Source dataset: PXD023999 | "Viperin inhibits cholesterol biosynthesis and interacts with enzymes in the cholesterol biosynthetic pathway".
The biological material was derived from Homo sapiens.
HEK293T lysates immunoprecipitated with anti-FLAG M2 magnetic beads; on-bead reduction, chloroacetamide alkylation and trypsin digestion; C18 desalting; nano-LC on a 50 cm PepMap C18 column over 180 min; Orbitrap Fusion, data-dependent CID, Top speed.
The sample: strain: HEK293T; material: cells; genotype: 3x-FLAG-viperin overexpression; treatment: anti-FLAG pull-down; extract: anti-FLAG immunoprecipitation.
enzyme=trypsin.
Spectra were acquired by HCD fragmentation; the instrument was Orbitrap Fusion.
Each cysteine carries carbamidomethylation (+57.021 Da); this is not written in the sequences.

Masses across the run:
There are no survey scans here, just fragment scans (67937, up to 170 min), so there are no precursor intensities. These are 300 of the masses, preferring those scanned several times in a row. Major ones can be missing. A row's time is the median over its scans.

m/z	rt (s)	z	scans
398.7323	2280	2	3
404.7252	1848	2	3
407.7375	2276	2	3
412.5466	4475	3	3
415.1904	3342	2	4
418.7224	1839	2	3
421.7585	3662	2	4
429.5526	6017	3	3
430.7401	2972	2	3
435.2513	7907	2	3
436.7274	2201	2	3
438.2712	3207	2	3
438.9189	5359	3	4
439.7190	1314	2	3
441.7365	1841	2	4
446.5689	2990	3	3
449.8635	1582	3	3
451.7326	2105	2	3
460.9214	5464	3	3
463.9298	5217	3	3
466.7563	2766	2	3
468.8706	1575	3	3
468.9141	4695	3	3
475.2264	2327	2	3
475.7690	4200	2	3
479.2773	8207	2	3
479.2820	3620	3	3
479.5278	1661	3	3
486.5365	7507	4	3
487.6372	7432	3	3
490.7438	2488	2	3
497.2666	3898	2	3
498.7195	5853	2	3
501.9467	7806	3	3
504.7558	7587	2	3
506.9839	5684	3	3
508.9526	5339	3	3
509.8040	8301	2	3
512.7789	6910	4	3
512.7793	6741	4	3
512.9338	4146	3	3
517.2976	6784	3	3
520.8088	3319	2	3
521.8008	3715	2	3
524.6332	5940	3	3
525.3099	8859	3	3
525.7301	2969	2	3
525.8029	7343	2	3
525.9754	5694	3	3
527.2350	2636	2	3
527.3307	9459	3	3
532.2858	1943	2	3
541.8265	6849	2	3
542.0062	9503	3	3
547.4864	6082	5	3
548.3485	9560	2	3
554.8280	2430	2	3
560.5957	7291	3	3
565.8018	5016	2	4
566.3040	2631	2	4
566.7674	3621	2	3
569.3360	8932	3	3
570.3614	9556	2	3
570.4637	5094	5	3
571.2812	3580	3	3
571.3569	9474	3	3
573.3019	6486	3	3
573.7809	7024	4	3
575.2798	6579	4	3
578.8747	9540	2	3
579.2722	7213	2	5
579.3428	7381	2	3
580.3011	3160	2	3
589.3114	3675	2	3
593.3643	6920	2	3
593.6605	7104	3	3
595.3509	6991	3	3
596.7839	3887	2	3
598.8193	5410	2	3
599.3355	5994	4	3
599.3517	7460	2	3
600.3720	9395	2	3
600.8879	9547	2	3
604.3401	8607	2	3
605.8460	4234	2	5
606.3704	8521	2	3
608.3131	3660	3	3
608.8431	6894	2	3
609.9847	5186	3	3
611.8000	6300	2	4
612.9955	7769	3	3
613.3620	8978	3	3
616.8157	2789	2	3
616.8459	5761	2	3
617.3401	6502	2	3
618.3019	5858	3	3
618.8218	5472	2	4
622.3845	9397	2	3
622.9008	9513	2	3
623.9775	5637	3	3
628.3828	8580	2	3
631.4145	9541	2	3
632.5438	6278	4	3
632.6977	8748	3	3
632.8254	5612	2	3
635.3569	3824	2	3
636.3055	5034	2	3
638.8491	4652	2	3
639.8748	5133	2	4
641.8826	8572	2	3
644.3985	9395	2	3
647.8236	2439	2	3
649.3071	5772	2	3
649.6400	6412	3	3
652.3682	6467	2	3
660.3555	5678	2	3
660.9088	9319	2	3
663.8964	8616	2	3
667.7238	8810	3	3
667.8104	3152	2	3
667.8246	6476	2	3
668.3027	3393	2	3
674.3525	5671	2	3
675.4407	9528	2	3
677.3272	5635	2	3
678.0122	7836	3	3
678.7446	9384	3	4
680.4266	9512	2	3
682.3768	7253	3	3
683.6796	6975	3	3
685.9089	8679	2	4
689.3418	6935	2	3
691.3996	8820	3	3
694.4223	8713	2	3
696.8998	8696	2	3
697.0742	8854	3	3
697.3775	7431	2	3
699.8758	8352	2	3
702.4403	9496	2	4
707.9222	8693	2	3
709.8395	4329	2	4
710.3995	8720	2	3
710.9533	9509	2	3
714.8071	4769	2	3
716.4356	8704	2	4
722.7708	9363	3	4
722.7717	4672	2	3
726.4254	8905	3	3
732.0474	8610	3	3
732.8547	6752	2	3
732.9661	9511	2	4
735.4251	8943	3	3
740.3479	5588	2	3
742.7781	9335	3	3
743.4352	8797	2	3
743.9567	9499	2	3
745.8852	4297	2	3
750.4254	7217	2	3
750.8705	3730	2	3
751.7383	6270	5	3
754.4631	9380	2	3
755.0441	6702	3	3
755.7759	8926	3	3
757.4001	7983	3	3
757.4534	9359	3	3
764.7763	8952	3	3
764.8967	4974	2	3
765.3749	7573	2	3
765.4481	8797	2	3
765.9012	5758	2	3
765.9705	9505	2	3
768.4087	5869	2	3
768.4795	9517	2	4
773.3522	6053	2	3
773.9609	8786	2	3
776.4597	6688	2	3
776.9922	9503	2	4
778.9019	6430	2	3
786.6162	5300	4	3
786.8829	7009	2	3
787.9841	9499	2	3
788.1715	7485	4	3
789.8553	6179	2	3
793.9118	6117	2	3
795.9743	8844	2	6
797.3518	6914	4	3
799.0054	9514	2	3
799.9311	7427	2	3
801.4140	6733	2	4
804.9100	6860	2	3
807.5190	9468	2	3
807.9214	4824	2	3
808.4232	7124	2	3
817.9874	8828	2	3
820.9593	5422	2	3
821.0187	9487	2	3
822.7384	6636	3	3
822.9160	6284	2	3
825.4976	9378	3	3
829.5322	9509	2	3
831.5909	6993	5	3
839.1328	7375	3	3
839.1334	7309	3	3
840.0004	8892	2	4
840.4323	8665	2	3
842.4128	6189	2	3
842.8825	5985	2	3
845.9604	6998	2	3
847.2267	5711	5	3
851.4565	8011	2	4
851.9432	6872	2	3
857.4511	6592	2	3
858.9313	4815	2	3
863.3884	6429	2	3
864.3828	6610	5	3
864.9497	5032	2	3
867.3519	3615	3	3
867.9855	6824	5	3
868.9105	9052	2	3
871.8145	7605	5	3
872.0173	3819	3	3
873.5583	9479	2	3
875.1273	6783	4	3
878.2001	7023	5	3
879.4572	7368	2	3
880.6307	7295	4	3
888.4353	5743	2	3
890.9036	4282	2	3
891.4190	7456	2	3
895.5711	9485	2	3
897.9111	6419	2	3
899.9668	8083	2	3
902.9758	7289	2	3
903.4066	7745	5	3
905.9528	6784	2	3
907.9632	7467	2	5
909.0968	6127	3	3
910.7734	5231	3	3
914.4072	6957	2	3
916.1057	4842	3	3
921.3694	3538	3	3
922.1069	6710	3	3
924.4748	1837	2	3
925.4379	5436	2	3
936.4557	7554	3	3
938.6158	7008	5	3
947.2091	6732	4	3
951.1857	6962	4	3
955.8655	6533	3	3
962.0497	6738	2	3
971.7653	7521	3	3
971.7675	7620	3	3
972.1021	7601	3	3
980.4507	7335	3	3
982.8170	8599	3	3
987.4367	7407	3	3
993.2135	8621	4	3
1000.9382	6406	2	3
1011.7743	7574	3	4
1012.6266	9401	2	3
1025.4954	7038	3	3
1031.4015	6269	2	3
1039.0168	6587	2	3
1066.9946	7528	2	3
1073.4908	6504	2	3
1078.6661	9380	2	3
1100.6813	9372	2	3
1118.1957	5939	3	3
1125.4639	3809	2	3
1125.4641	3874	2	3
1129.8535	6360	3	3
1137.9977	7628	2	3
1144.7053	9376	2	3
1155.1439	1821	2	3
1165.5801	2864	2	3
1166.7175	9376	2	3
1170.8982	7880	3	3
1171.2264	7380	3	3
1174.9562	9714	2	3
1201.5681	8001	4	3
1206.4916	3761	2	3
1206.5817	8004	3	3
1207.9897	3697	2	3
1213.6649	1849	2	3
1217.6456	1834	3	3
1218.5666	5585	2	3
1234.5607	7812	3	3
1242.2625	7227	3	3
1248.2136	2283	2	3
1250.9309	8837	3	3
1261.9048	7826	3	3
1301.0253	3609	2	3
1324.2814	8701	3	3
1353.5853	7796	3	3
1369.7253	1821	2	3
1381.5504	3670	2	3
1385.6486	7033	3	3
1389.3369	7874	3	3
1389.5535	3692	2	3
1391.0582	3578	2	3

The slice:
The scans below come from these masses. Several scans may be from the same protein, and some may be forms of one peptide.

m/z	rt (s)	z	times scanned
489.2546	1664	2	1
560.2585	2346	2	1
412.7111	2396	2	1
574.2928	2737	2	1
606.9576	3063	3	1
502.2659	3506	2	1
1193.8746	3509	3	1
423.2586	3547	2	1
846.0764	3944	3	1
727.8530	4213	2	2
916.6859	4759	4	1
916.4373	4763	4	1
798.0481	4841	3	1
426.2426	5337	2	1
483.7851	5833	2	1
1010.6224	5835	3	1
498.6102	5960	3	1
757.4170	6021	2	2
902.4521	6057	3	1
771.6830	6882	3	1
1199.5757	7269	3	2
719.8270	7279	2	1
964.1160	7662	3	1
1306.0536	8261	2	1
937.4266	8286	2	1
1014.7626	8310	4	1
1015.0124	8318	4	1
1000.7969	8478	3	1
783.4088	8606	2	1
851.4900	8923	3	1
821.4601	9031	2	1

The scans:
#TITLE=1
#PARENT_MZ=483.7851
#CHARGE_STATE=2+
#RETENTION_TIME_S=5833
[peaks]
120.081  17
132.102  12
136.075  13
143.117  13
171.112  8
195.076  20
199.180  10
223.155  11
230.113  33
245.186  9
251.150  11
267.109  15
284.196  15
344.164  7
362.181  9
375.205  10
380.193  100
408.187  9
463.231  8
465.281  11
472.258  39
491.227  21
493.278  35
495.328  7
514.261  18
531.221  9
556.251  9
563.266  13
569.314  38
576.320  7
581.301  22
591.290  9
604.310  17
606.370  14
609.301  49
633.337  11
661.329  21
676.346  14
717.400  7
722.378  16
Peak annotations: {"y1+ +L": 132.102, "y2+ +L": 245.186, "y4+ +HI": 495.328, "b2+ +TQ": 230.113, "b5+ +LEH": 609.301, "b6+ +I": 722.378, "b5-H2O+": 591.290, "a5+": 581.301, "LEH-H2O internal": 362.181, "LEH internal": 380.193, "LEHI internal": 493.278}
Plausible peptides:
* TQLEHILL | almost certain
Source protein: DNA topoisomerase 2-alpha (TOP2A, P11388) (or a close relative)

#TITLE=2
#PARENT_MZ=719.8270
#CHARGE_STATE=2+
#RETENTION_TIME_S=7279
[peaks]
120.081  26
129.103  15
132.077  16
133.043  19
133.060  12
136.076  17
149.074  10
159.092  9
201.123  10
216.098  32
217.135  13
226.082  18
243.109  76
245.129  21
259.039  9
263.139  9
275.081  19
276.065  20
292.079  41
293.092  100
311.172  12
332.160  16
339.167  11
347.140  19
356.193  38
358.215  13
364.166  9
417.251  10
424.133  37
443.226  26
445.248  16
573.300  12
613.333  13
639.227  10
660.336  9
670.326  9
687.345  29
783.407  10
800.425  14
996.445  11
Peak annotations: {"y1+ +N": 133.060, "y2+ +C": 293.092, "y3+ +M": 424.133, "y5+ +SQ": 639.227, "b2+ +NQ": 243.109, "b3+ +I": 356.193, "b4+ +S": 443.226, "b6+ +PF": 687.345, "b7+ +I": 800.425, "y2-H2O+": 275.081, "y2-NH3+": 276.065, "b2-NH3+": 226.082, "b3-NH3+": 339.167, "b6-NH3+": 670.326, "b7-NH3+": 783.407, "IS internal": 201.123, "SQ internal": 216.098, "PF-CO internal": 217.135, "PF internal": 245.129, "MC internal": 292.079, "SPF internal": 332.160, "SQM internal": 347.140, "PFI internal": 358.215, "ISPF internal": 445.248, "PFISQ internal": 573.300, "imm(F)": 120.081, "imm(C(cam))": 133.043}
Plausible peptides:
* NQISPFISQMCN | almost certain
Source protein: ATPase GET3 (GET3, O43681)

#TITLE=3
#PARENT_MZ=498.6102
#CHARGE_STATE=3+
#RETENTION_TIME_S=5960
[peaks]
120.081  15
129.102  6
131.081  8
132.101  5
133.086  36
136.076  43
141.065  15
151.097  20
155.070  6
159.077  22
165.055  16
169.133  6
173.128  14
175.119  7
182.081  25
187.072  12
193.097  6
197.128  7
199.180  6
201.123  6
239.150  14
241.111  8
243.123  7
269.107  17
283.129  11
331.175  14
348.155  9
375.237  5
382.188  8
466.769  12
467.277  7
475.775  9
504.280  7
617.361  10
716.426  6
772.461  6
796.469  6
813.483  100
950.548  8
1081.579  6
Peak annotations: {"y1+ +R": 175.119, "y3+ +SL": 375.237, "y4+ +E": 504.280, "y5+ +L": 617.361, "y6+ +V": 716.426, "y7+ +P": 813.483, "y8+ +H": 950.548, "y8++": 475.775, "y9+ +M": 1081.579, "b2+ +GE": 187.072, "y7-NH3+": 796.469, "y8-H2O++": 466.769, "a2+": 159.077, "LMH internal": 382.188}
Plausible peptides:
* GELLMHPVLESLR | almost certain
Source protein: 26S proteasome non-ATPase regulatory subunit 13 (PSMD13, Q9UNM6)

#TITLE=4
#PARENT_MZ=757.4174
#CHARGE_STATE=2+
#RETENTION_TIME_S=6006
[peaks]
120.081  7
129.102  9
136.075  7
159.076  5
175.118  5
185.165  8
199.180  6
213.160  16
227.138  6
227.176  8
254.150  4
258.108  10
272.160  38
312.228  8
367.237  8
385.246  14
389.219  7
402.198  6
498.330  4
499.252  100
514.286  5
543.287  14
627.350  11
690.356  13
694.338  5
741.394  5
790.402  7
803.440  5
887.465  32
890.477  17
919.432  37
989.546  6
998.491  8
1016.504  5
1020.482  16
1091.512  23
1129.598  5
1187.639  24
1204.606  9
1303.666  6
Peak annotations: {"y4+": 402.198, "y5+ +P": 499.252, "y6+ +K": 627.350, "y7+ +Y": 790.402, "y8+ +P": 887.465, "y9+ +E": 1016.504, "y10+ +L": 1129.598, "b2+ +SA": 159.076, "b3+ +L": 272.160, "b4+ +L": 385.246, "b5+ +L": 498.330, "y9-H2O+": 998.491, "b3-H2O+": 254.150, "b4-H2O+": 367.237, "LL-CO internal": 199.180, "LL internal": 227.176, "PYK internal": 389.219, "imm(Y)": 136.075}
Plausible peptides:
* SALLLEPYKPPSAQ | almost certain
Source protein: ATPase GET3 (GET3, O43681)

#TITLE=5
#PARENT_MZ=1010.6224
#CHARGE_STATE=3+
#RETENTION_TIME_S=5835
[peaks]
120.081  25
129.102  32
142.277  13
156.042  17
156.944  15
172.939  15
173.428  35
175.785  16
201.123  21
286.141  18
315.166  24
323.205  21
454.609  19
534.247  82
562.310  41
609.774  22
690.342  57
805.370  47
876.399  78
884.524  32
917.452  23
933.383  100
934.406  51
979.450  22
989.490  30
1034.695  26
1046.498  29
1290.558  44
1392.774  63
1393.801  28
Peak annotations: no ion series assigned
Plausible peptides: unidentified

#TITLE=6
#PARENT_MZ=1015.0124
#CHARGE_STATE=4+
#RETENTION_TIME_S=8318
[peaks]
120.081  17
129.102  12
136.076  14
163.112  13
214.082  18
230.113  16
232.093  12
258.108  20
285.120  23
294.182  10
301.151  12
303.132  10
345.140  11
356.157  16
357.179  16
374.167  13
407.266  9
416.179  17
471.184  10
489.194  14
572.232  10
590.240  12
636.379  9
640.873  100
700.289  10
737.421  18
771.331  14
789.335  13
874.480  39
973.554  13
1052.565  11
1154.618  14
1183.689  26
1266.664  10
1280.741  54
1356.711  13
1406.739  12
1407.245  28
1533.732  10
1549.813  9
Peak annotations: {"y2+ +FK": 294.182, "y3+ +L": 407.266, "y6+ +AAS": 636.379, "y7+ +T": 737.421, "y8+ +H": 874.480, "y9+ +V": 973.554, "y11+ +PL": 1183.689, "y12+ +P": 1280.741, "y12++": 640.873, "y19++": 1052.565, "y21++ +GF": 1154.618, "y24++ +YQL": 1356.711, "y25++ +T": 1407.245, "y28++ +DAV": 1549.813, "b3+ +SGS": 232.093, "b4+ +A": 303.132, "b5+ +A": 374.167, "b6+ +D": 489.194, "b7+ +T": 590.240, "b9+ +QA": 789.335, "y1-H2O+": 129.102, "y23-NH3++": 1266.664, "b3-H2O+": 214.082, "b4-H2O+": 285.120, "b5-H2O+": 356.157, "b6-H2O+": 471.184, "b7-H2O+": 572.232, "b8-H2O+": 700.289, "b9-H2O+": 771.331, "b30-H2O++": 1533.732, "TQ internal": 230.113, "AAD internal": 258.108, "TQA internal": 301.151, "DTQ internal": 345.140, "AVAD internal": 357.179, "ADTQ internal": 416.179, "imm(F)": 120.081, "imm(Y)": 136.076}
Plausible peptides:
* SGSAADTQAVADAVTYQLGFHSIELN[+0.9840]EPPLVHTAASLFK | more likely than not
Source protein: Proteasome subunit beta type-6 (PSMB6, P28072), if the peptide is right

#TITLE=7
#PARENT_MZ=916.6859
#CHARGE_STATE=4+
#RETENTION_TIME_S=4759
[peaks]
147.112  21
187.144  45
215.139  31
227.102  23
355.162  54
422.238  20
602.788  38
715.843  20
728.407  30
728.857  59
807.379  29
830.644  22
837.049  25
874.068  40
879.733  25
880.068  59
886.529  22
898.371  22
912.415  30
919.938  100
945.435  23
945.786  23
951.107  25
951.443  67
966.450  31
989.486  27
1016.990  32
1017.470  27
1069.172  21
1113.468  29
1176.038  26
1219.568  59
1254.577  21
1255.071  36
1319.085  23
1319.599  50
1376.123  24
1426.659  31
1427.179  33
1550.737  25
Peak annotations: {"y1+ +K": 147.112, "y3+ +FQ": 422.238, "y8+": 966.450, "y10++ +HT": 602.788, "y14++": 807.379, "y17++ +PGA": 919.938, "y19++ +GH": 1016.990, "y24++": 1254.577, "y25++ +E": 1319.085, "y25+++": 879.733, "y27+++ +TL": 951.107, "PEQ internal": 355.162, "y25+++ iso1": 880.068, "y27+++ iso1": 951.443, "y24++ iso1": 1255.071}
Plausible peptides:
* LSSGPEQITLEASSTEGHPGAPSPQHTDQTEAFQK with an M+1 precursor | more likely than not
Source protein: Pyridoxal-dependent decarboxylase domain-containing protein 1 (PDXDC1, Q6P996), if the peptide is right

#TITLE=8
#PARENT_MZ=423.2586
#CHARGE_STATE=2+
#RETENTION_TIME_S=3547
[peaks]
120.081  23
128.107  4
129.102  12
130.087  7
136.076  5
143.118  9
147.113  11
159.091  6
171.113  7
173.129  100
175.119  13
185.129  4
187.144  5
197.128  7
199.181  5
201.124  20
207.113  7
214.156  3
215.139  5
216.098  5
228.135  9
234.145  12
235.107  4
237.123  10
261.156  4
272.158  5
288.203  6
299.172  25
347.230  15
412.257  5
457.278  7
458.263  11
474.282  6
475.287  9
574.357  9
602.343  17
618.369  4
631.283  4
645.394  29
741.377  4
Peak annotations: {"y1+ +K": 147.113, "y2+ +S": 234.145, "y3+ +L": 347.230, "y4+ +Q": 475.287, "y5+ +V": 574.357, "y6+ +A": 645.394, "b2+ +SL": 201.124, "b3+ +A": 272.158, "y1-H2O+": 129.102, "y1-NH3+": 130.087, "y4-H2O+": 457.278, "y4-NH3+": 458.263, "a2+": 173.129, "AV-CO internal": 143.118, "AV internal": 171.113, "LA internal": 185.129, "VQ internal": 228.135, "AVQ internal": 299.172, "LAVQ internal": 412.257}
Plausible peptides:
* SLAVQLSK | almost certain
Source protein: ATPase GET3 (GET3, O43681)

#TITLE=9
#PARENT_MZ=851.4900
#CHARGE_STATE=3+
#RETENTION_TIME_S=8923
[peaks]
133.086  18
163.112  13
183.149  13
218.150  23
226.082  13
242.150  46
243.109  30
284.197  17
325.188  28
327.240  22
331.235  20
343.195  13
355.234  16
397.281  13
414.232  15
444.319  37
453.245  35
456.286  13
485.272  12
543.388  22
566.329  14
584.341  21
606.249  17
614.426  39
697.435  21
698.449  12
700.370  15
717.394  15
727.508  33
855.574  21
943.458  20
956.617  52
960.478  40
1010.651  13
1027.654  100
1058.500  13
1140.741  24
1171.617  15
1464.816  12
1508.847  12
Peak annotations: {"y2+ +AK": 218.150, "y3+ +I": 331.235, "y4+ +L": 444.319, "y5+ +V": 543.388, "y6+ +A": 614.426, "y7+ +I": 727.508, "y8+ +Q": 855.574, "y9+ +T": 956.617, "y10+ +A": 1027.654, "y11+ +I": 1140.741, "b3+ +AGL": 242.150, "b4+ +I": 355.234, "b5+ +T": 456.286, "b7+ +NF": 717.394, "b9+ +NE": 960.478, "b7-NH3+": 700.370, "b9-NH3+": 943.458, "a4+": 327.240, "NQ internal": 243.109, "GLI internal": 284.197, "PIN internal": 325.188, "IAVL internal": 397.281, "QIAT internal": 414.232, "PINQ internal": 453.245, "PINQI internal": 566.329}
Plausible peptides:
* AGLITNFNEPINQIATQIAVLIAK | almost certain
Source protein: Importin-11 (IPO11, Q9UI26)

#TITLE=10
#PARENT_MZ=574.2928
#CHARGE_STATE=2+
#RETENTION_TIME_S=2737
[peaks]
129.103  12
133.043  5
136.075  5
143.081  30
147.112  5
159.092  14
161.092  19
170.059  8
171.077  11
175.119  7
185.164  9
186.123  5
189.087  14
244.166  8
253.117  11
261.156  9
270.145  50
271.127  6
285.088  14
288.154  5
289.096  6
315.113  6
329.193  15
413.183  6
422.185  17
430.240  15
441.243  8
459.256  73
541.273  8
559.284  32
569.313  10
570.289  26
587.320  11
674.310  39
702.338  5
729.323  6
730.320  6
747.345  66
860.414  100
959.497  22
Peak annotations: {"y1+ +K": 147.112, "y3+ +GG": 261.156, "y5+ +PT": 459.256, "y6+ +Q": 587.320, "y7+ +C": 747.345, "y9+ +VL": 959.497, "b2+ +ST": 189.087, "b3+ +V": 288.154, "y1-H2O+": 129.103, "y2-H2O+": 186.123, "y5-H2O+": 441.243, "y6-H2O+": 569.313, "y6-NH3+": 570.289, "y7-NH3+": 730.320, "b2-H2O+": 171.077, "b3-H2O+": 270.145, "a2+": 161.092, "CQ internal": 289.096, "imm(C(cam))": 133.043}
Plausible peptides:
* STVLCQPTGGK | almost certain
Source protein: Small ribosomal subunit protein eS27 (RPS27, P42677) (or a close relative)

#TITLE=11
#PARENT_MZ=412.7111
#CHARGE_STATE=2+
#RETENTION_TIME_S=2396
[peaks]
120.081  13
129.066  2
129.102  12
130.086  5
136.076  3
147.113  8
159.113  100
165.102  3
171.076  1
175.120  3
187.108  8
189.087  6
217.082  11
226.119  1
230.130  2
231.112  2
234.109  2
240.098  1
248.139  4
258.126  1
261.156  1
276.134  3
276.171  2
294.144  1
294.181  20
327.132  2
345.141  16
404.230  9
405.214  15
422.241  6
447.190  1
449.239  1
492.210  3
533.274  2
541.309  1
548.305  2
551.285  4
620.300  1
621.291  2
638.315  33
Peak annotations: {"y1+ +K": 147.113, "y2+ +F": 294.181, "y3+ +Q": 422.241, "y4+ +E": 551.285, "y5+ +S": 638.315, "b2+ +SV": 187.108, "y1-H2O+": 129.102, "y1-NH3+": 130.086, "y2-H2O+": 276.171, "y3-H2O+": 404.230, "y3-NH3+": 405.214, "y4-H2O+": 533.274, "y5-H2O+": 620.300, "y5-NH3+": 621.291, "a2+": 159.113, "SE-CO internal": 189.087, "SE internal": 217.082, "QF-CO internal": 248.139, "QF internal": 276.134, "SEQ-H2O internal": 327.132, "SEQ internal": 345.141, "SEQF internal": 492.210, "imm(F)": 120.081}
Plausible peptides:
* SVSEQFK | almost certain
Source protein: ATPase GET3 (GET3, O43681)

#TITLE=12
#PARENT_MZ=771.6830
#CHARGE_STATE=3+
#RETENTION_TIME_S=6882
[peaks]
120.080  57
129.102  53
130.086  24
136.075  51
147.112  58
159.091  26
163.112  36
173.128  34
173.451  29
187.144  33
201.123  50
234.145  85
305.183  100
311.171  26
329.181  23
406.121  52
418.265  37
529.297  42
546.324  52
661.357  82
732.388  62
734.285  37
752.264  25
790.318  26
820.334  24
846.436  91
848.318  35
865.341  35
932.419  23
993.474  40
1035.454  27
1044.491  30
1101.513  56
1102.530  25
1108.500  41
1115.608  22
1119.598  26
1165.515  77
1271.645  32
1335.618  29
Peak annotations: {"y1+ +K": 147.112, "y2+ +S": 234.145, "y3+ +A": 305.183, "y4+ +L": 418.265, "y5+ +Q": 546.324, "y6+ +D": 661.357, "y7+ +A": 732.388, "y8+ +N": 846.436, "y9+ +M[+15.9949]": 993.474, "y10+ +D": 1108.500, "y11+ +G": 1165.515, "y13+ +GL": 1335.618, "b2+ +IS": 201.123, "b3+ +Q": 329.181, "b6+ +MCN": 734.285, "b7+ +M": 865.341, "b9+ +LG": 1035.454, "y1-H2O+": 129.102, "y1-NH3+": 130.086, "y5-NH3+": 529.297, "y10-CH4SO+": 1044.491, "y11-CH4SO+": 1101.513, "b3-H2O+": 311.171, "b7-NH3+": 848.318, "a2+": 173.128, "MCN internal": 406.121}
Plausible peptides:
* ISQMCNMLGLGDM[+15.9949]NADQLASK | almost certain
Source protein: ATPase GET3 (GET3, O43681)

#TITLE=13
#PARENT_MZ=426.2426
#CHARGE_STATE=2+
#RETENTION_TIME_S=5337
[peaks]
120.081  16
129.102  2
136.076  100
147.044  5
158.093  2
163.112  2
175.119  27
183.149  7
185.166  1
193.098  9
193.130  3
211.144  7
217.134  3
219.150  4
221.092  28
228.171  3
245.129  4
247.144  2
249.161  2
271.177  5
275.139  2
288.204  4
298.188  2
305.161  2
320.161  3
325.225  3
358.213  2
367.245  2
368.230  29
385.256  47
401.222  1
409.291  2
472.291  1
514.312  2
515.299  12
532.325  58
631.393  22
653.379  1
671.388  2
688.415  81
Peak annotations: {"y1+ +R": 175.119, "y2+ +L": 288.204, "y3+ +P": 385.256, "y4+ +F": 532.325, "y5+ +V": 631.393, "y6+ +G": 688.415, "b2+ +YG": 221.092, "b3+ +V": 320.161, "y1-NH3+": 158.093, "y2-NH3+": 271.177, "y3-H2O+": 367.245, "y3-NH3+": 368.230, "y4-H2O+": 514.312, "y4-NH3+": 515.299, "y6-NH3+": 671.388, "a2+": 193.098, "PL-CO internal": 183.149, "PL internal": 211.144, "FP-CO internal": 217.134, "VF-CO internal": 219.150, "FP internal": 245.129, "VF internal": 247.144, "FPL internal": 358.213, "GVFP internal": 401.222, "imm(F)": 120.081, "imm(Y)": 136.076}
Plausible peptides:
* YGVFPLR | almost certain
Source protein: DNA topoisomerase 2-alpha (TOP2A, P11388) (or a close relative)

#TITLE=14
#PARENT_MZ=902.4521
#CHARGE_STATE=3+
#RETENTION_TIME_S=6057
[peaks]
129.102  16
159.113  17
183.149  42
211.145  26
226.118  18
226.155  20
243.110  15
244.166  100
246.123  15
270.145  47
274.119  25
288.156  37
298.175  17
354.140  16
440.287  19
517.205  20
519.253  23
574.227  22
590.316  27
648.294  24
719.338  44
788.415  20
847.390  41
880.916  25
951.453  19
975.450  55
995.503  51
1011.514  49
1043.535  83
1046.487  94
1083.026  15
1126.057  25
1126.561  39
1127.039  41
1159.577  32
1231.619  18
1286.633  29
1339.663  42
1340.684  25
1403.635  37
Peak annotations: {"y2+ +PK": 244.166, "y4+ +PV": 440.287, "y12+": 1339.663, "y18++": 995.503, "y21++ +SSS": 1126.057, "y1-H2O+": 129.102, "y2-H2O+": 226.155, "b3-H2O+": 226.118, "y21++ iso1": 1126.561}
Plausible peptides:
* GSVPLSSSPPATHFPDETEITNPVPK with an M+1 precursor | less likely
Source protein: DNA topoisomerase 2-alpha (TOP2A, P11388), if the peptide is right

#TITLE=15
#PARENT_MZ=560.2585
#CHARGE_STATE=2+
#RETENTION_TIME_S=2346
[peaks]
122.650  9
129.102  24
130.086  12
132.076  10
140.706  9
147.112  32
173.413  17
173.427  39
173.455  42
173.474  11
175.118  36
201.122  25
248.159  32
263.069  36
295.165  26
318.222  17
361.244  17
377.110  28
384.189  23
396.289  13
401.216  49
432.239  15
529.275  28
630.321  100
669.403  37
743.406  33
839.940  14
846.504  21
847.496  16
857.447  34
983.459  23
Peak annotations: {"y1+ +R": 175.118, "y3+ +PE": 401.216, "y4+ +Q": 529.275, "y5+ +T": 630.321, "y6+ +I": 743.406, "y7+ +N": 857.447, "b2+ +M[+15.9949]D": 263.069, "b3+ +N": 377.110, "y3-NH3+": 384.189}
Plausible peptides:
* M[+15.9949]DNITQPER | almost certain
Source protein: Importin-11 (IPO11, Q9UI26)

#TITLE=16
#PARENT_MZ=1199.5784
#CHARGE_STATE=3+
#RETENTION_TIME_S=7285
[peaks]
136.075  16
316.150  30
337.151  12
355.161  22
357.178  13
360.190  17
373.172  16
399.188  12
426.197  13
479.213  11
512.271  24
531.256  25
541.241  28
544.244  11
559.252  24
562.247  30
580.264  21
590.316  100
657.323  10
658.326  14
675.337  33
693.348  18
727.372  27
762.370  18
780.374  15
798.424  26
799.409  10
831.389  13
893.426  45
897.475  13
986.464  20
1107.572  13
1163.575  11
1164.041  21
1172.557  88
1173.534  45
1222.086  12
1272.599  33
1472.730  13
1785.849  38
Peak annotations: no ion series assigned
Plausible peptides: none found

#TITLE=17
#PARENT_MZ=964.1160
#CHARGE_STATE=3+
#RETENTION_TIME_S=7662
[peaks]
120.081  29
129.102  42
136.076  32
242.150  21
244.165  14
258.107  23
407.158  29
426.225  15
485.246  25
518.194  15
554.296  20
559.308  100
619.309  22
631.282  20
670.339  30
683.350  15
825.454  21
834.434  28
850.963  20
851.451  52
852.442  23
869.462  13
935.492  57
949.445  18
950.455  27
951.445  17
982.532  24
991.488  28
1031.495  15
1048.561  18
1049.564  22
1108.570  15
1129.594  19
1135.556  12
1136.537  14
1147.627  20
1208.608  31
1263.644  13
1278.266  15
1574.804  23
Peak annotations: {"y5+": 559.308, "y7+ +FQ": 834.434, "y8+ +T": 935.492, "y9+ +I": 1048.561, "y10+ +C": 1208.608, "b3+ +AGE": 258.107, "b5+ +ME": 518.194, "b6+ +L": 631.282, "y1-H2O+": 129.102, "y6-NH3+": 670.339, "imm(F)": 120.081, "imm(Y)": 136.076, "y9+ iso1": 1049.564}
Plausible peptides:
* AGEMELKPFNGEDYTCITFQPDLSK | highly likely
Source protein: DNA topoisomerase 2-alpha (TOP2A, P11388)

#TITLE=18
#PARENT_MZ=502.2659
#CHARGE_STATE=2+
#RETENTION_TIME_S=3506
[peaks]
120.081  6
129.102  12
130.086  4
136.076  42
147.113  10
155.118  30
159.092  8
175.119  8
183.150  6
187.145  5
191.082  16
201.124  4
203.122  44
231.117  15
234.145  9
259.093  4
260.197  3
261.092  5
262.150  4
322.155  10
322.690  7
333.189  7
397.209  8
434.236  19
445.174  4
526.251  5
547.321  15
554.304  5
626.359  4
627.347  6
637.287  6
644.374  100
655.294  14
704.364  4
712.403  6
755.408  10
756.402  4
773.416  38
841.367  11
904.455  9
Peak annotations: {"y1+ +R": 175.119, "y2+ +S": 262.150, "y3+ +A": 333.189, "y4+ +T": 434.236, "y5+ +L": 547.321, "y6+ +P": 644.374, "y6++": 322.690, "y7+ +E": 773.416, "y8+ +M": 904.455, "b2+ +VM": 231.117, "y6-H2O+": 626.359, "y6-NH3+": 627.347, "y7-H2O+": 755.408, "a2+": 203.122, "ME internal": 261.092}
Plausible peptides:
* VMEPLTASR | almost certain
Source protein: Suppressor of SWI4 1 homolog (PPAN, Q9NQ55)

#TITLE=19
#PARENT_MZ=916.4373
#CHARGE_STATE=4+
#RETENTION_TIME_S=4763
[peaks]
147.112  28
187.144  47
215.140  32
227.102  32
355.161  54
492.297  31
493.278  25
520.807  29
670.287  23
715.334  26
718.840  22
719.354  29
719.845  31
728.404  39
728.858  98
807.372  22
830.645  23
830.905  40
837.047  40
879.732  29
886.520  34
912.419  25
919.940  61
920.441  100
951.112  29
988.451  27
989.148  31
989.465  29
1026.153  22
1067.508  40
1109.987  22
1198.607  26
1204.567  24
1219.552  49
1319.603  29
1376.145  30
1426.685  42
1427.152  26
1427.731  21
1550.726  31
Peak annotations: {"y1+ +K": 147.112, "y4+ +AFQ": 493.278, "y9+": 1067.508, "y10+ +H": 1204.567, "y12++ +PQ": 715.334, "y14++ +PS": 807.372, "y17++ +PGA": 919.940, "y18++ +H": 988.451, "y25+++": 879.732, "y27+++ +TL": 951.112, "PEQ internal": 355.161, "y17++ iso1": 920.441}
Plausible peptides:
* LSSGPEQITLEASSTEGHPGAPSPQHTDQTEAFQK | highly likely
Source protein: Pyridoxal-dependent decarboxylase domain-containing protein 1 (PDXDC1, Q6P996)

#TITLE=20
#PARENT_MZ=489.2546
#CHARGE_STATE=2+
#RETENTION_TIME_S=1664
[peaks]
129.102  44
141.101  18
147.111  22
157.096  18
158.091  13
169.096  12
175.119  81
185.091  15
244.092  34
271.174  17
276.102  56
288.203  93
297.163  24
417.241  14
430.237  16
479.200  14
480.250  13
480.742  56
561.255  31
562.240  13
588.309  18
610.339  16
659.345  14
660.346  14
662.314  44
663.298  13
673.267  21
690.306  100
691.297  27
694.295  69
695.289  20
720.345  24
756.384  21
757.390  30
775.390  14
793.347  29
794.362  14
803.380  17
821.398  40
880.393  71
Peak annotations: {"y1+ +R": 175.119, "y2+ +L": 288.203, "y3+ +E": 417.241, "y6+ +SSE": 720.345, "y7+ +T": 821.398, "b5+": 561.255, "b6+ +E": 690.306, "b7+ +L": 803.380, "y1-NH3+": 158.091, "y2-NH3+": 271.174, "b6-NH3+": 673.267, "a7+": 775.390, "p-H2O++": 480.250, "p-NH3++": 480.742}
Plausible peptides:
* RTSSEELR | almost certain
Source protein: SLAIN motif-containing protein 2 (SLAIN2, Q9P270)

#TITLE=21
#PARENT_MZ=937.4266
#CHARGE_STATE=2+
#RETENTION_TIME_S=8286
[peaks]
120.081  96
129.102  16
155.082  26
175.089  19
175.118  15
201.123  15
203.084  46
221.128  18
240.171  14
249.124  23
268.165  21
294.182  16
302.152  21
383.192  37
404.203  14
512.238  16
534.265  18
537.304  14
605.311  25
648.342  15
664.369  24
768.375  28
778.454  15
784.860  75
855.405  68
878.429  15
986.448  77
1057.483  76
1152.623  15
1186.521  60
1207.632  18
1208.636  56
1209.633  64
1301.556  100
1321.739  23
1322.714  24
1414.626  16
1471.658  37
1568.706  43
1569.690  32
Peak annotations: {"y1+ +R": 175.118, "y4+ +EVM": 534.265, "y5+ +A": 605.311, "y6+ +Y": 768.375, "y7+ +S": 855.405, "y8+ +M": 986.448, "y9+ +A": 1057.483, "y10+ +E": 1186.521, "y11+ +D": 1301.556, "y12+ +I": 1414.626, "y13+ +G": 1471.658, "y14++ +P": 784.860, "b15+": 1568.706, "PG internal": 155.082, "AM-CO internal": 175.089, "AM internal": 203.084, "PGI internal": 268.165, "FPG internal": 302.152, "PGID internal": 383.192, "PGIDE internal": 512.238, "imm(F)": 120.081}
Plausible peptides:
* SAFPGIDEAMSYAEVMR | almost certain
Source protein: ATPase GET3 (GET3, O43681)

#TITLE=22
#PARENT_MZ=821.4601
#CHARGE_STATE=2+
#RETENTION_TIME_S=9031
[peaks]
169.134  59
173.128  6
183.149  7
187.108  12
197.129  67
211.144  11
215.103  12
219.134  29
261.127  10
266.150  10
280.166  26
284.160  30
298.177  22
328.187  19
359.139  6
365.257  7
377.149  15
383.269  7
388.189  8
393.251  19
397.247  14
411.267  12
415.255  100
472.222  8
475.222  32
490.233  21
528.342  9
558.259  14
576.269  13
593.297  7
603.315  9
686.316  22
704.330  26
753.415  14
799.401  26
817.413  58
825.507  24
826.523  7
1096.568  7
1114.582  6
Peak annotations: no ion series assigned
Plausible peptides: no reliable match

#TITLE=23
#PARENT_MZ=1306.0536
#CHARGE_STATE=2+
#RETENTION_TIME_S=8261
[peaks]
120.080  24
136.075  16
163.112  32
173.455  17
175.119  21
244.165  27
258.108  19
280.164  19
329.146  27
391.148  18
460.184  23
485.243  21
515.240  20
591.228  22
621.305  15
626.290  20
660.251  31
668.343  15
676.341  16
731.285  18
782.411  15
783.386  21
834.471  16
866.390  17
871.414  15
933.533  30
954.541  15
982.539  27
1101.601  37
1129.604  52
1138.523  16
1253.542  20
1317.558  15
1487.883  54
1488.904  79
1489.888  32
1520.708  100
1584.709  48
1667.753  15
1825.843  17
Peak annotations: {"y1+ +R": 175.119, "y5+": 621.305, "y7+ +SY": 871.414, "y11+": 1317.558, "y14+ +PGI": 1584.709, "y15++ +F": 866.390, "b3+ +MMQ": 391.148, "b5+ +EA": 591.228, "y10-CH4SO+": 1138.523, "y14-CH4SO+": 1520.708, "y17-CH4SO+": 1825.843, "imm(F)": 120.080, "imm(Y)": 136.075}
Plausible peptides:
* MMQEAMSAFPGIDEAMSYAEVM[+15.9949]R | highly likely
Source protein: ATPase GET3 (GET3, O43681)

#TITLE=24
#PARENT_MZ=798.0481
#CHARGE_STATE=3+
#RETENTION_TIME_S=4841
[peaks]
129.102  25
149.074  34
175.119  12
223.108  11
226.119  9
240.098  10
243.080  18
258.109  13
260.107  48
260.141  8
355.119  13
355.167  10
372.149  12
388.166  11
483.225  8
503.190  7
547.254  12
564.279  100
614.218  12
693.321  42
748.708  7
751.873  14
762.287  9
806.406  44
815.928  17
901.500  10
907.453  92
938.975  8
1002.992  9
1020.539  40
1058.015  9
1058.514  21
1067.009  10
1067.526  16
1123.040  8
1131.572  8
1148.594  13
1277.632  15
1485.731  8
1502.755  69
Peak annotations: {"y1+ +R": 175.119, "y4+ +PYE": 564.279, "y5+ +E": 693.321, "y6+ +L": 806.406, "y7+ +T": 907.453, "y8+ +L": 1020.539, "y9+ +Q": 1148.594, "y10+ +E": 1277.632, "y12+ +PQ": 1502.755, "y12++": 751.873, "y13++ +K": 815.928, "y16++ +ENM": 1002.992, "y17++ +Q": 1067.009, "b2+ +MQ": 260.107, "b3+ +Q": 388.166, "b6+ +ENM": 762.287, "y4-NH3+": 547.254, "y9-NH3+": 1131.572, "y12-NH3+": 1485.731, "y17-H2O++": 1058.015, "y17-NH3++": 1058.514, "b2-NH3+": 243.080, "b5-NH3+": 614.218, "PQ internal": 226.119, "QE-H2O internal": 240.098, "QE internal": 258.109, "MK internal": 260.141, "QEN internal": 372.149, "QENM internal": 503.190}
Plausible peptides:
* MQQENMKPQEQLTLEPYER | almost certain
Source protein: rRNA 2'-O-methyltransferase fibrillarin (FBL, P22087)

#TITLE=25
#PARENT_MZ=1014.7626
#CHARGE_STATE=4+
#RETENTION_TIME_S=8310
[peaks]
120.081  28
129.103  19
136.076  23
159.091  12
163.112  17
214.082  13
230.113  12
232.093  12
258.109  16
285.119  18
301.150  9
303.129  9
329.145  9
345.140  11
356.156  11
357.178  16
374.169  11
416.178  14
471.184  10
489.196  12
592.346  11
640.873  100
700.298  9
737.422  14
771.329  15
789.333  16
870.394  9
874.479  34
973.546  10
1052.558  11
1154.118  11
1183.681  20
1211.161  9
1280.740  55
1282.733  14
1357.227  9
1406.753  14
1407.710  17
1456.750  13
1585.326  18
Peak annotations: {"y7+": 737.422, "y8+ +H": 874.479, "y9+ +V": 973.546, "y11+ +PL": 1183.681, "y11++": 592.346, "y12+ +P": 1280.740, "y12++": 640.873, "y21++": 1154.118, "y25++": 1406.753, "b3+ +SGS": 232.093, "b4+ +A": 303.129, "b5+ +A": 374.169, "b6+ +D": 489.196, "b9+ +TQA": 789.333, "y1-H2O+": 129.103, "b3-H2O+": 214.082, "b4-H2O+": 285.119, "b5-H2O+": 356.156, "b6-H2O+": 471.184, "b8-H2O+": 700.298, "b9-H2O+": 771.329, "b10-H2O+": 870.394, "TQ internal": 230.113, "AAD internal": 258.109, "TQA internal": 301.150, "DTQ internal": 345.140, "ELN internal": 357.178, "ADTQ internal": 416.178, "imm(F)": 120.081, "imm(Y)": 136.076}
Plausible peptides:
* SGSAADTQAVADAVTYQLGFHSIELNEPPLVHTAASLFK | highly likely
Source protein: Proteasome subunit beta type-6 (PSMB6, P28072)

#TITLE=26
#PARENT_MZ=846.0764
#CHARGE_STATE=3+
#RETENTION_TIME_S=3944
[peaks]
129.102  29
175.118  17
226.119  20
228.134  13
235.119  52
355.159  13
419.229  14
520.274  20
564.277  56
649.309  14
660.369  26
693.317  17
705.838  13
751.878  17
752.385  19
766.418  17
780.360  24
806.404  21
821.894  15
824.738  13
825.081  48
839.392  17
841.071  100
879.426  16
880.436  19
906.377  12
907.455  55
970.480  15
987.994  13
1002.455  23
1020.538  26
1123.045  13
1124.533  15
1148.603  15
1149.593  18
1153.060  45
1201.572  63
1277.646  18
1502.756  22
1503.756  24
Relative to scan 24, this peptide measures about 144.08 Da heavier. The peaks in common include scan 24's y5+, y6+, y7+, y8+, y9+, y10+, y12+ and y12++. Moved by the same mass: that scan's b6+ to 906.377 (b7+ here).
Peak annotations: {"y1+ +R": 175.118, "y4+ +PYE": 564.277, "y5+ +E": 693.317, "y6+ +L": 806.404, "y7+ +T": 907.455, "y8+ +L": 1020.538, "y9+ +Q": 1148.603, "y10+ +E": 1277.646, "y12+ +PQ": 1502.756, "y12++": 751.878, "b7+": 906.377, "b8-CH4SO+": 970.480, "PQE internal": 355.159, "y12++ iso1": 752.385, "y12+ iso1": 1503.756}
Plausible peptides:
* KM[+15.9949]QQENMKPQEQLTLEPYER | about even
* KMQQENM[+15.9949]KPQEQLTLEPYER | about even
Source protein: rRNA 2'-O-methyltransferase fibrillarin (FBL, P22087)

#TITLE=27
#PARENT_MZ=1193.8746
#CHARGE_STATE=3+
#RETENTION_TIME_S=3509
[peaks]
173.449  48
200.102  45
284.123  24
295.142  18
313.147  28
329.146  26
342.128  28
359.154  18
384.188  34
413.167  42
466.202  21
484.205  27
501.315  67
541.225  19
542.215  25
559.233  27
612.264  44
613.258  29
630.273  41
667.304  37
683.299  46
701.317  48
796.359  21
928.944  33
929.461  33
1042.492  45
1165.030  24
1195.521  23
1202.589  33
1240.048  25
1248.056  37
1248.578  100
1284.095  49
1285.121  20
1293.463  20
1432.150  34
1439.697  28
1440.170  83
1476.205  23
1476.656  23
Peak annotations: {"y4+": 501.315, "y10+": 1202.589, "y19++": 1042.492, "y23++": 1248.578, "y24++ +A": 1284.095, "y27++ +PSQ": 1440.170, "b2+ +AQ": 200.102, "b3+ +E": 329.146, "b5+ +TE": 559.233, "b6+ +A": 630.273, "b7+ +A": 701.317, "y23-NH3++": 1240.048, "b4-NH3+": 413.167, "b5-H2O+": 541.225, "b5-NH3+": 542.215, "b6-H2O+": 612.264, "b6-NH3+": 613.258, "b7-H2O+": 683.299}
Plausible peptides:
* AQETEAAPSQAPADEPEPESAAAQ[+0.9840]SQENQDTRPK | about even
* AQETEAAPSQAPADEPEPESAAAQSQEN[+0.9840]QDTRPK | less likely
Source protein: Melanoma-associated antigen D2 (MAGED2, Q9UNF1), if the peptide is right

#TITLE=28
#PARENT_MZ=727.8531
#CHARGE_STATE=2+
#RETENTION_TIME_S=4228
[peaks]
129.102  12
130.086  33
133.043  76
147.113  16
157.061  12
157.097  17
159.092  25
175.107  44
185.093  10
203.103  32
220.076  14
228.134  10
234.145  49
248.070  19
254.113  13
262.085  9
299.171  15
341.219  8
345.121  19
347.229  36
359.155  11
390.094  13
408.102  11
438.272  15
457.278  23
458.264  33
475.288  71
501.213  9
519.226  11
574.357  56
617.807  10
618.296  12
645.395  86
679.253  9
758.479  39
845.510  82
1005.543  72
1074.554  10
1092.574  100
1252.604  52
Compared with scan 8, the neutral mass is about 609.19 Da heavier. Recurring here: that scan's y1+, y2+, y3+, y4+, y5+ and y6+.
Peak annotations: {"y1+ +K": 147.113, "y2+ +S": 234.145, "y3+ +L": 347.229, "y4+ +Q": 475.288, "y5+ +V": 574.357, "y6+ +A": 645.395, "y7+ +L": 758.479, "y8+ +S": 845.510, "y9+ +C": 1005.543, "y10+ +S": 1092.574, "y11+ +C": 1252.604, "b2+ +TT": 203.103, "y1-H2O+": 129.102, "y1-NH3+": 130.086, "y4-H2O+": 457.278, "y4-NH3+": 458.264, "y10-H2O+": 1074.554, "y11-NH3++": 618.296, "b2-H2O+": 185.093, "b3-H2O+": 345.121, "a2+": 175.107, "CS-CO internal": 220.076, "VQ internal": 228.134, "CS internal": 248.070, "TC internal": 262.085, "AVQ internal": 299.171, "VQL internal": 341.219, "CSC-H2O internal": 390.094, "CSC internal": 408.102, "imm(C(cam))": 133.043}
Plausible peptides:
* TTCSCSLAVQLSK | almost certain
Source protein: ATPase GET3 (GET3, O43681)

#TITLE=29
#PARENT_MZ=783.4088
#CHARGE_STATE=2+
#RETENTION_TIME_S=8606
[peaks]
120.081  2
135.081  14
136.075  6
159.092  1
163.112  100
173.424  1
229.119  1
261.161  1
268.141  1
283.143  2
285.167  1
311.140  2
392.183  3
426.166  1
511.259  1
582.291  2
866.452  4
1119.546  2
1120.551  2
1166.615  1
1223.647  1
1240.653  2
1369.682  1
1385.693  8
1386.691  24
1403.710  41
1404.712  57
Peak annotations: no ion series assigned
Plausible peptides: no peptide assigned

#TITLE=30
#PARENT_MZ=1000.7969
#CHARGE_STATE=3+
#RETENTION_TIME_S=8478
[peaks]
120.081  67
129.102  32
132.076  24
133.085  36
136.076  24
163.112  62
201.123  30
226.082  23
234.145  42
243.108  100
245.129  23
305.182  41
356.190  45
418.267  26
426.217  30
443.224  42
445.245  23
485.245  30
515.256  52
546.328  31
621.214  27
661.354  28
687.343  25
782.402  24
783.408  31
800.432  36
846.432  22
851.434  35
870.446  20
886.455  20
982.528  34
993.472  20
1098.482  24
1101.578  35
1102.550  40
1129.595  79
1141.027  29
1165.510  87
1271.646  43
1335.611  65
Peak annotations: {"y2+ +SK": 234.145, "y3+ +A": 305.182, "y4+ +L": 418.267, "y5+ +Q": 546.328, "y6+ +D": 661.354, "y8+ +NA": 846.432, "y9+ +M[+15.9949]": 993.472, "y11+ +GD": 1165.510, "y13+ +GL": 1335.611, "b2+ +NQ": 243.108, "b3+ +I": 356.190, "b4+ +S": 443.224, "b6+ +PF": 687.343, "b7+ +I": 800.432, "y1-H2O+": 129.102, "y4-NH3++": 201.123, "b2-NH3+": 226.082, "b7-NH3+": 783.408, "b8-NH3+": 870.446, "PF internal": 245.129, "ISPF internal": 445.245, "imm(F)": 120.081}
Plausible peptides:
* NQISPFISQMCNMLGLGDM[+15.9949]NADQLASK with an M+1 precursor | almost certain
Source protein: ATPase GET3 (GET3, O43681)

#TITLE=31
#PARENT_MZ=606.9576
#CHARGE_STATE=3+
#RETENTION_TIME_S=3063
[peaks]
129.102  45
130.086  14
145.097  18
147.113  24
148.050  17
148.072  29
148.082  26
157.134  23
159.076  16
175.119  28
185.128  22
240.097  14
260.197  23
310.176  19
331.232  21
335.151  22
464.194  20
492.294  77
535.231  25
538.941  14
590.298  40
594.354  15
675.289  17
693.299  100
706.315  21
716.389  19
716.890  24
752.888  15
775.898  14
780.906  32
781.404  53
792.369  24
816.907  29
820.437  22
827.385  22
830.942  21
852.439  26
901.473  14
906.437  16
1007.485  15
Peak annotations: {"y1+ +R": 175.119, "y2+ +C": 335.151, "y3+ +E": 464.194, "y4+ +A": 535.231, "y6+ +GT": 693.299, "y7+ +V": 792.369, "y6-H2O+": 675.289, "b2-H2O+": 240.097, "b6-H2O+": 706.315, "b8-H2O+": 906.437, "b9-H2O+": 1007.485}
Plausible peptides:
* EQTVHEVTTVGTAECR with an M+2 precursor | highly likely
Source protein: FIGNL1-interacting regulator of recombination and mitosis (FIRRM, Q9NSG2)

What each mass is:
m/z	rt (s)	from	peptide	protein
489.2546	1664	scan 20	RTSSEELR	SLAIN2
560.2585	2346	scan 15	M[+15.9949]DNITQPER	IPO11
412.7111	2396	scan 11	SVSEQFK	GET3
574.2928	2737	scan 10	STVLCQPTGGK	RPS27 (or a close relative)
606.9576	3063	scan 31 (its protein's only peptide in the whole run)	EQTVHEVTTVGTAECR with an M+2 precursor	FIRRM (rests on one peptide)
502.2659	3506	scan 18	VMEPLTASR	PPAN
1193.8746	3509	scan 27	AQETEAAPSQAPADEPEPESAAAQ[+0.9840]SQENQDTRPK (only a guess)	MAGED2, if the peptide is right
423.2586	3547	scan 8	SLAVQLSK	GET3
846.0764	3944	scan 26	KM[+15.9949]QQENMKPQEQLTLEPYER (site uncertain)	FBL
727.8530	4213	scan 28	TTCSCSLAVQLSK	GET3
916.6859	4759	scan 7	LSSGPEQITLEASSTEGHPGAPSPQHTDQTEAFQK with an M+1 precursor (uncertain)	PDXDC1, if the peptide is right
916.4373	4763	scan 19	LSSGPEQITLEASSTEGHPGAPSPQHTDQTEAFQK	PDXDC1
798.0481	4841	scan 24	MQQENMKPQEQLTLEPYER	FBL
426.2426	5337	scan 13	YGVFPLR	TOP2A (or a close relative)
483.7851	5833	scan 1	TQLEHILL	TOP2A (or a close relative)
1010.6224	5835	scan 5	unlabelled	-
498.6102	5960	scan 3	GELLMHPVLESLR	PSMD13
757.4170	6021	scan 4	SALLLEPYKPPSAQ	GET3
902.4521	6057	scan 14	GSVPLSSSPPATHFPDETEITNPVPK with an M+1 precursor (only a guess)	TOP2A, if the peptide is right
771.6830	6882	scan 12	ISQMCNMLGLGDM[+15.9949]NADQLASK	GET3
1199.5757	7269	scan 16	unlabelled	-
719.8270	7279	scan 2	NQISPFISQMCN	GET3
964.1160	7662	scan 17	AGEMELKPFNGEDYTCITFQPDLSK	TOP2A
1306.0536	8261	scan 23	MMQEAMSAFPGIDEAMSYAEVM[+15.9949]R	GET3
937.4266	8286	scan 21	SAFPGIDEAMSYAEVMR	GET3
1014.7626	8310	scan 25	SGSAADTQAVADAVTYQLGFHSIELNEPPLVHTAASLFK	PSMB6
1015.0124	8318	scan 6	SGSAADTQAVADAVTYQLGFHSIELN[+0.9840]EPPLVHTAASLFK (uncertain)	PSMB6, if the peptide is right
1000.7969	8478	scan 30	NQISPFISQMCNMLGLGDM[+15.9949]NADQLASK with an M+1 precursor	GET3
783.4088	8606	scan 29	unlabelled	-
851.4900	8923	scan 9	AGLITNFNEPINQIATQIAVLIAK	IPO11
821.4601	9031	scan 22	unlabelled	-

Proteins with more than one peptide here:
- Scans 1, 13 and 17: 3 peptides of DNA topoisomerase 2-alpha (TOP2A, P11388). These scans cover residues 38-45, 201-225 and 481-487 of its 1531 residues. 2 of the peptides could also come from a close relative. Scan 14 may belong here too.
- Scans 2, 4, 8, 11, 12, 21, 23, 28 and 30: 9 peptides of ATPase GET3 (GET3, O43681). These scans cover residues 51-63, 131-153, 195-221, 231-237 and 335-348 of its 348 residues.
- Scans 9 and 15: 2 peptides of Importin-11 (IPO11, Q9UI26). These scans cover residues 92-115 and 836-844 of its 975 residues.
- Scans 24 and 26: 2 peptides of rRNA 2'-O-methyltransferase fibrillarin (FBL, P22087). These scans cover residues 285-304 of its 321 residues.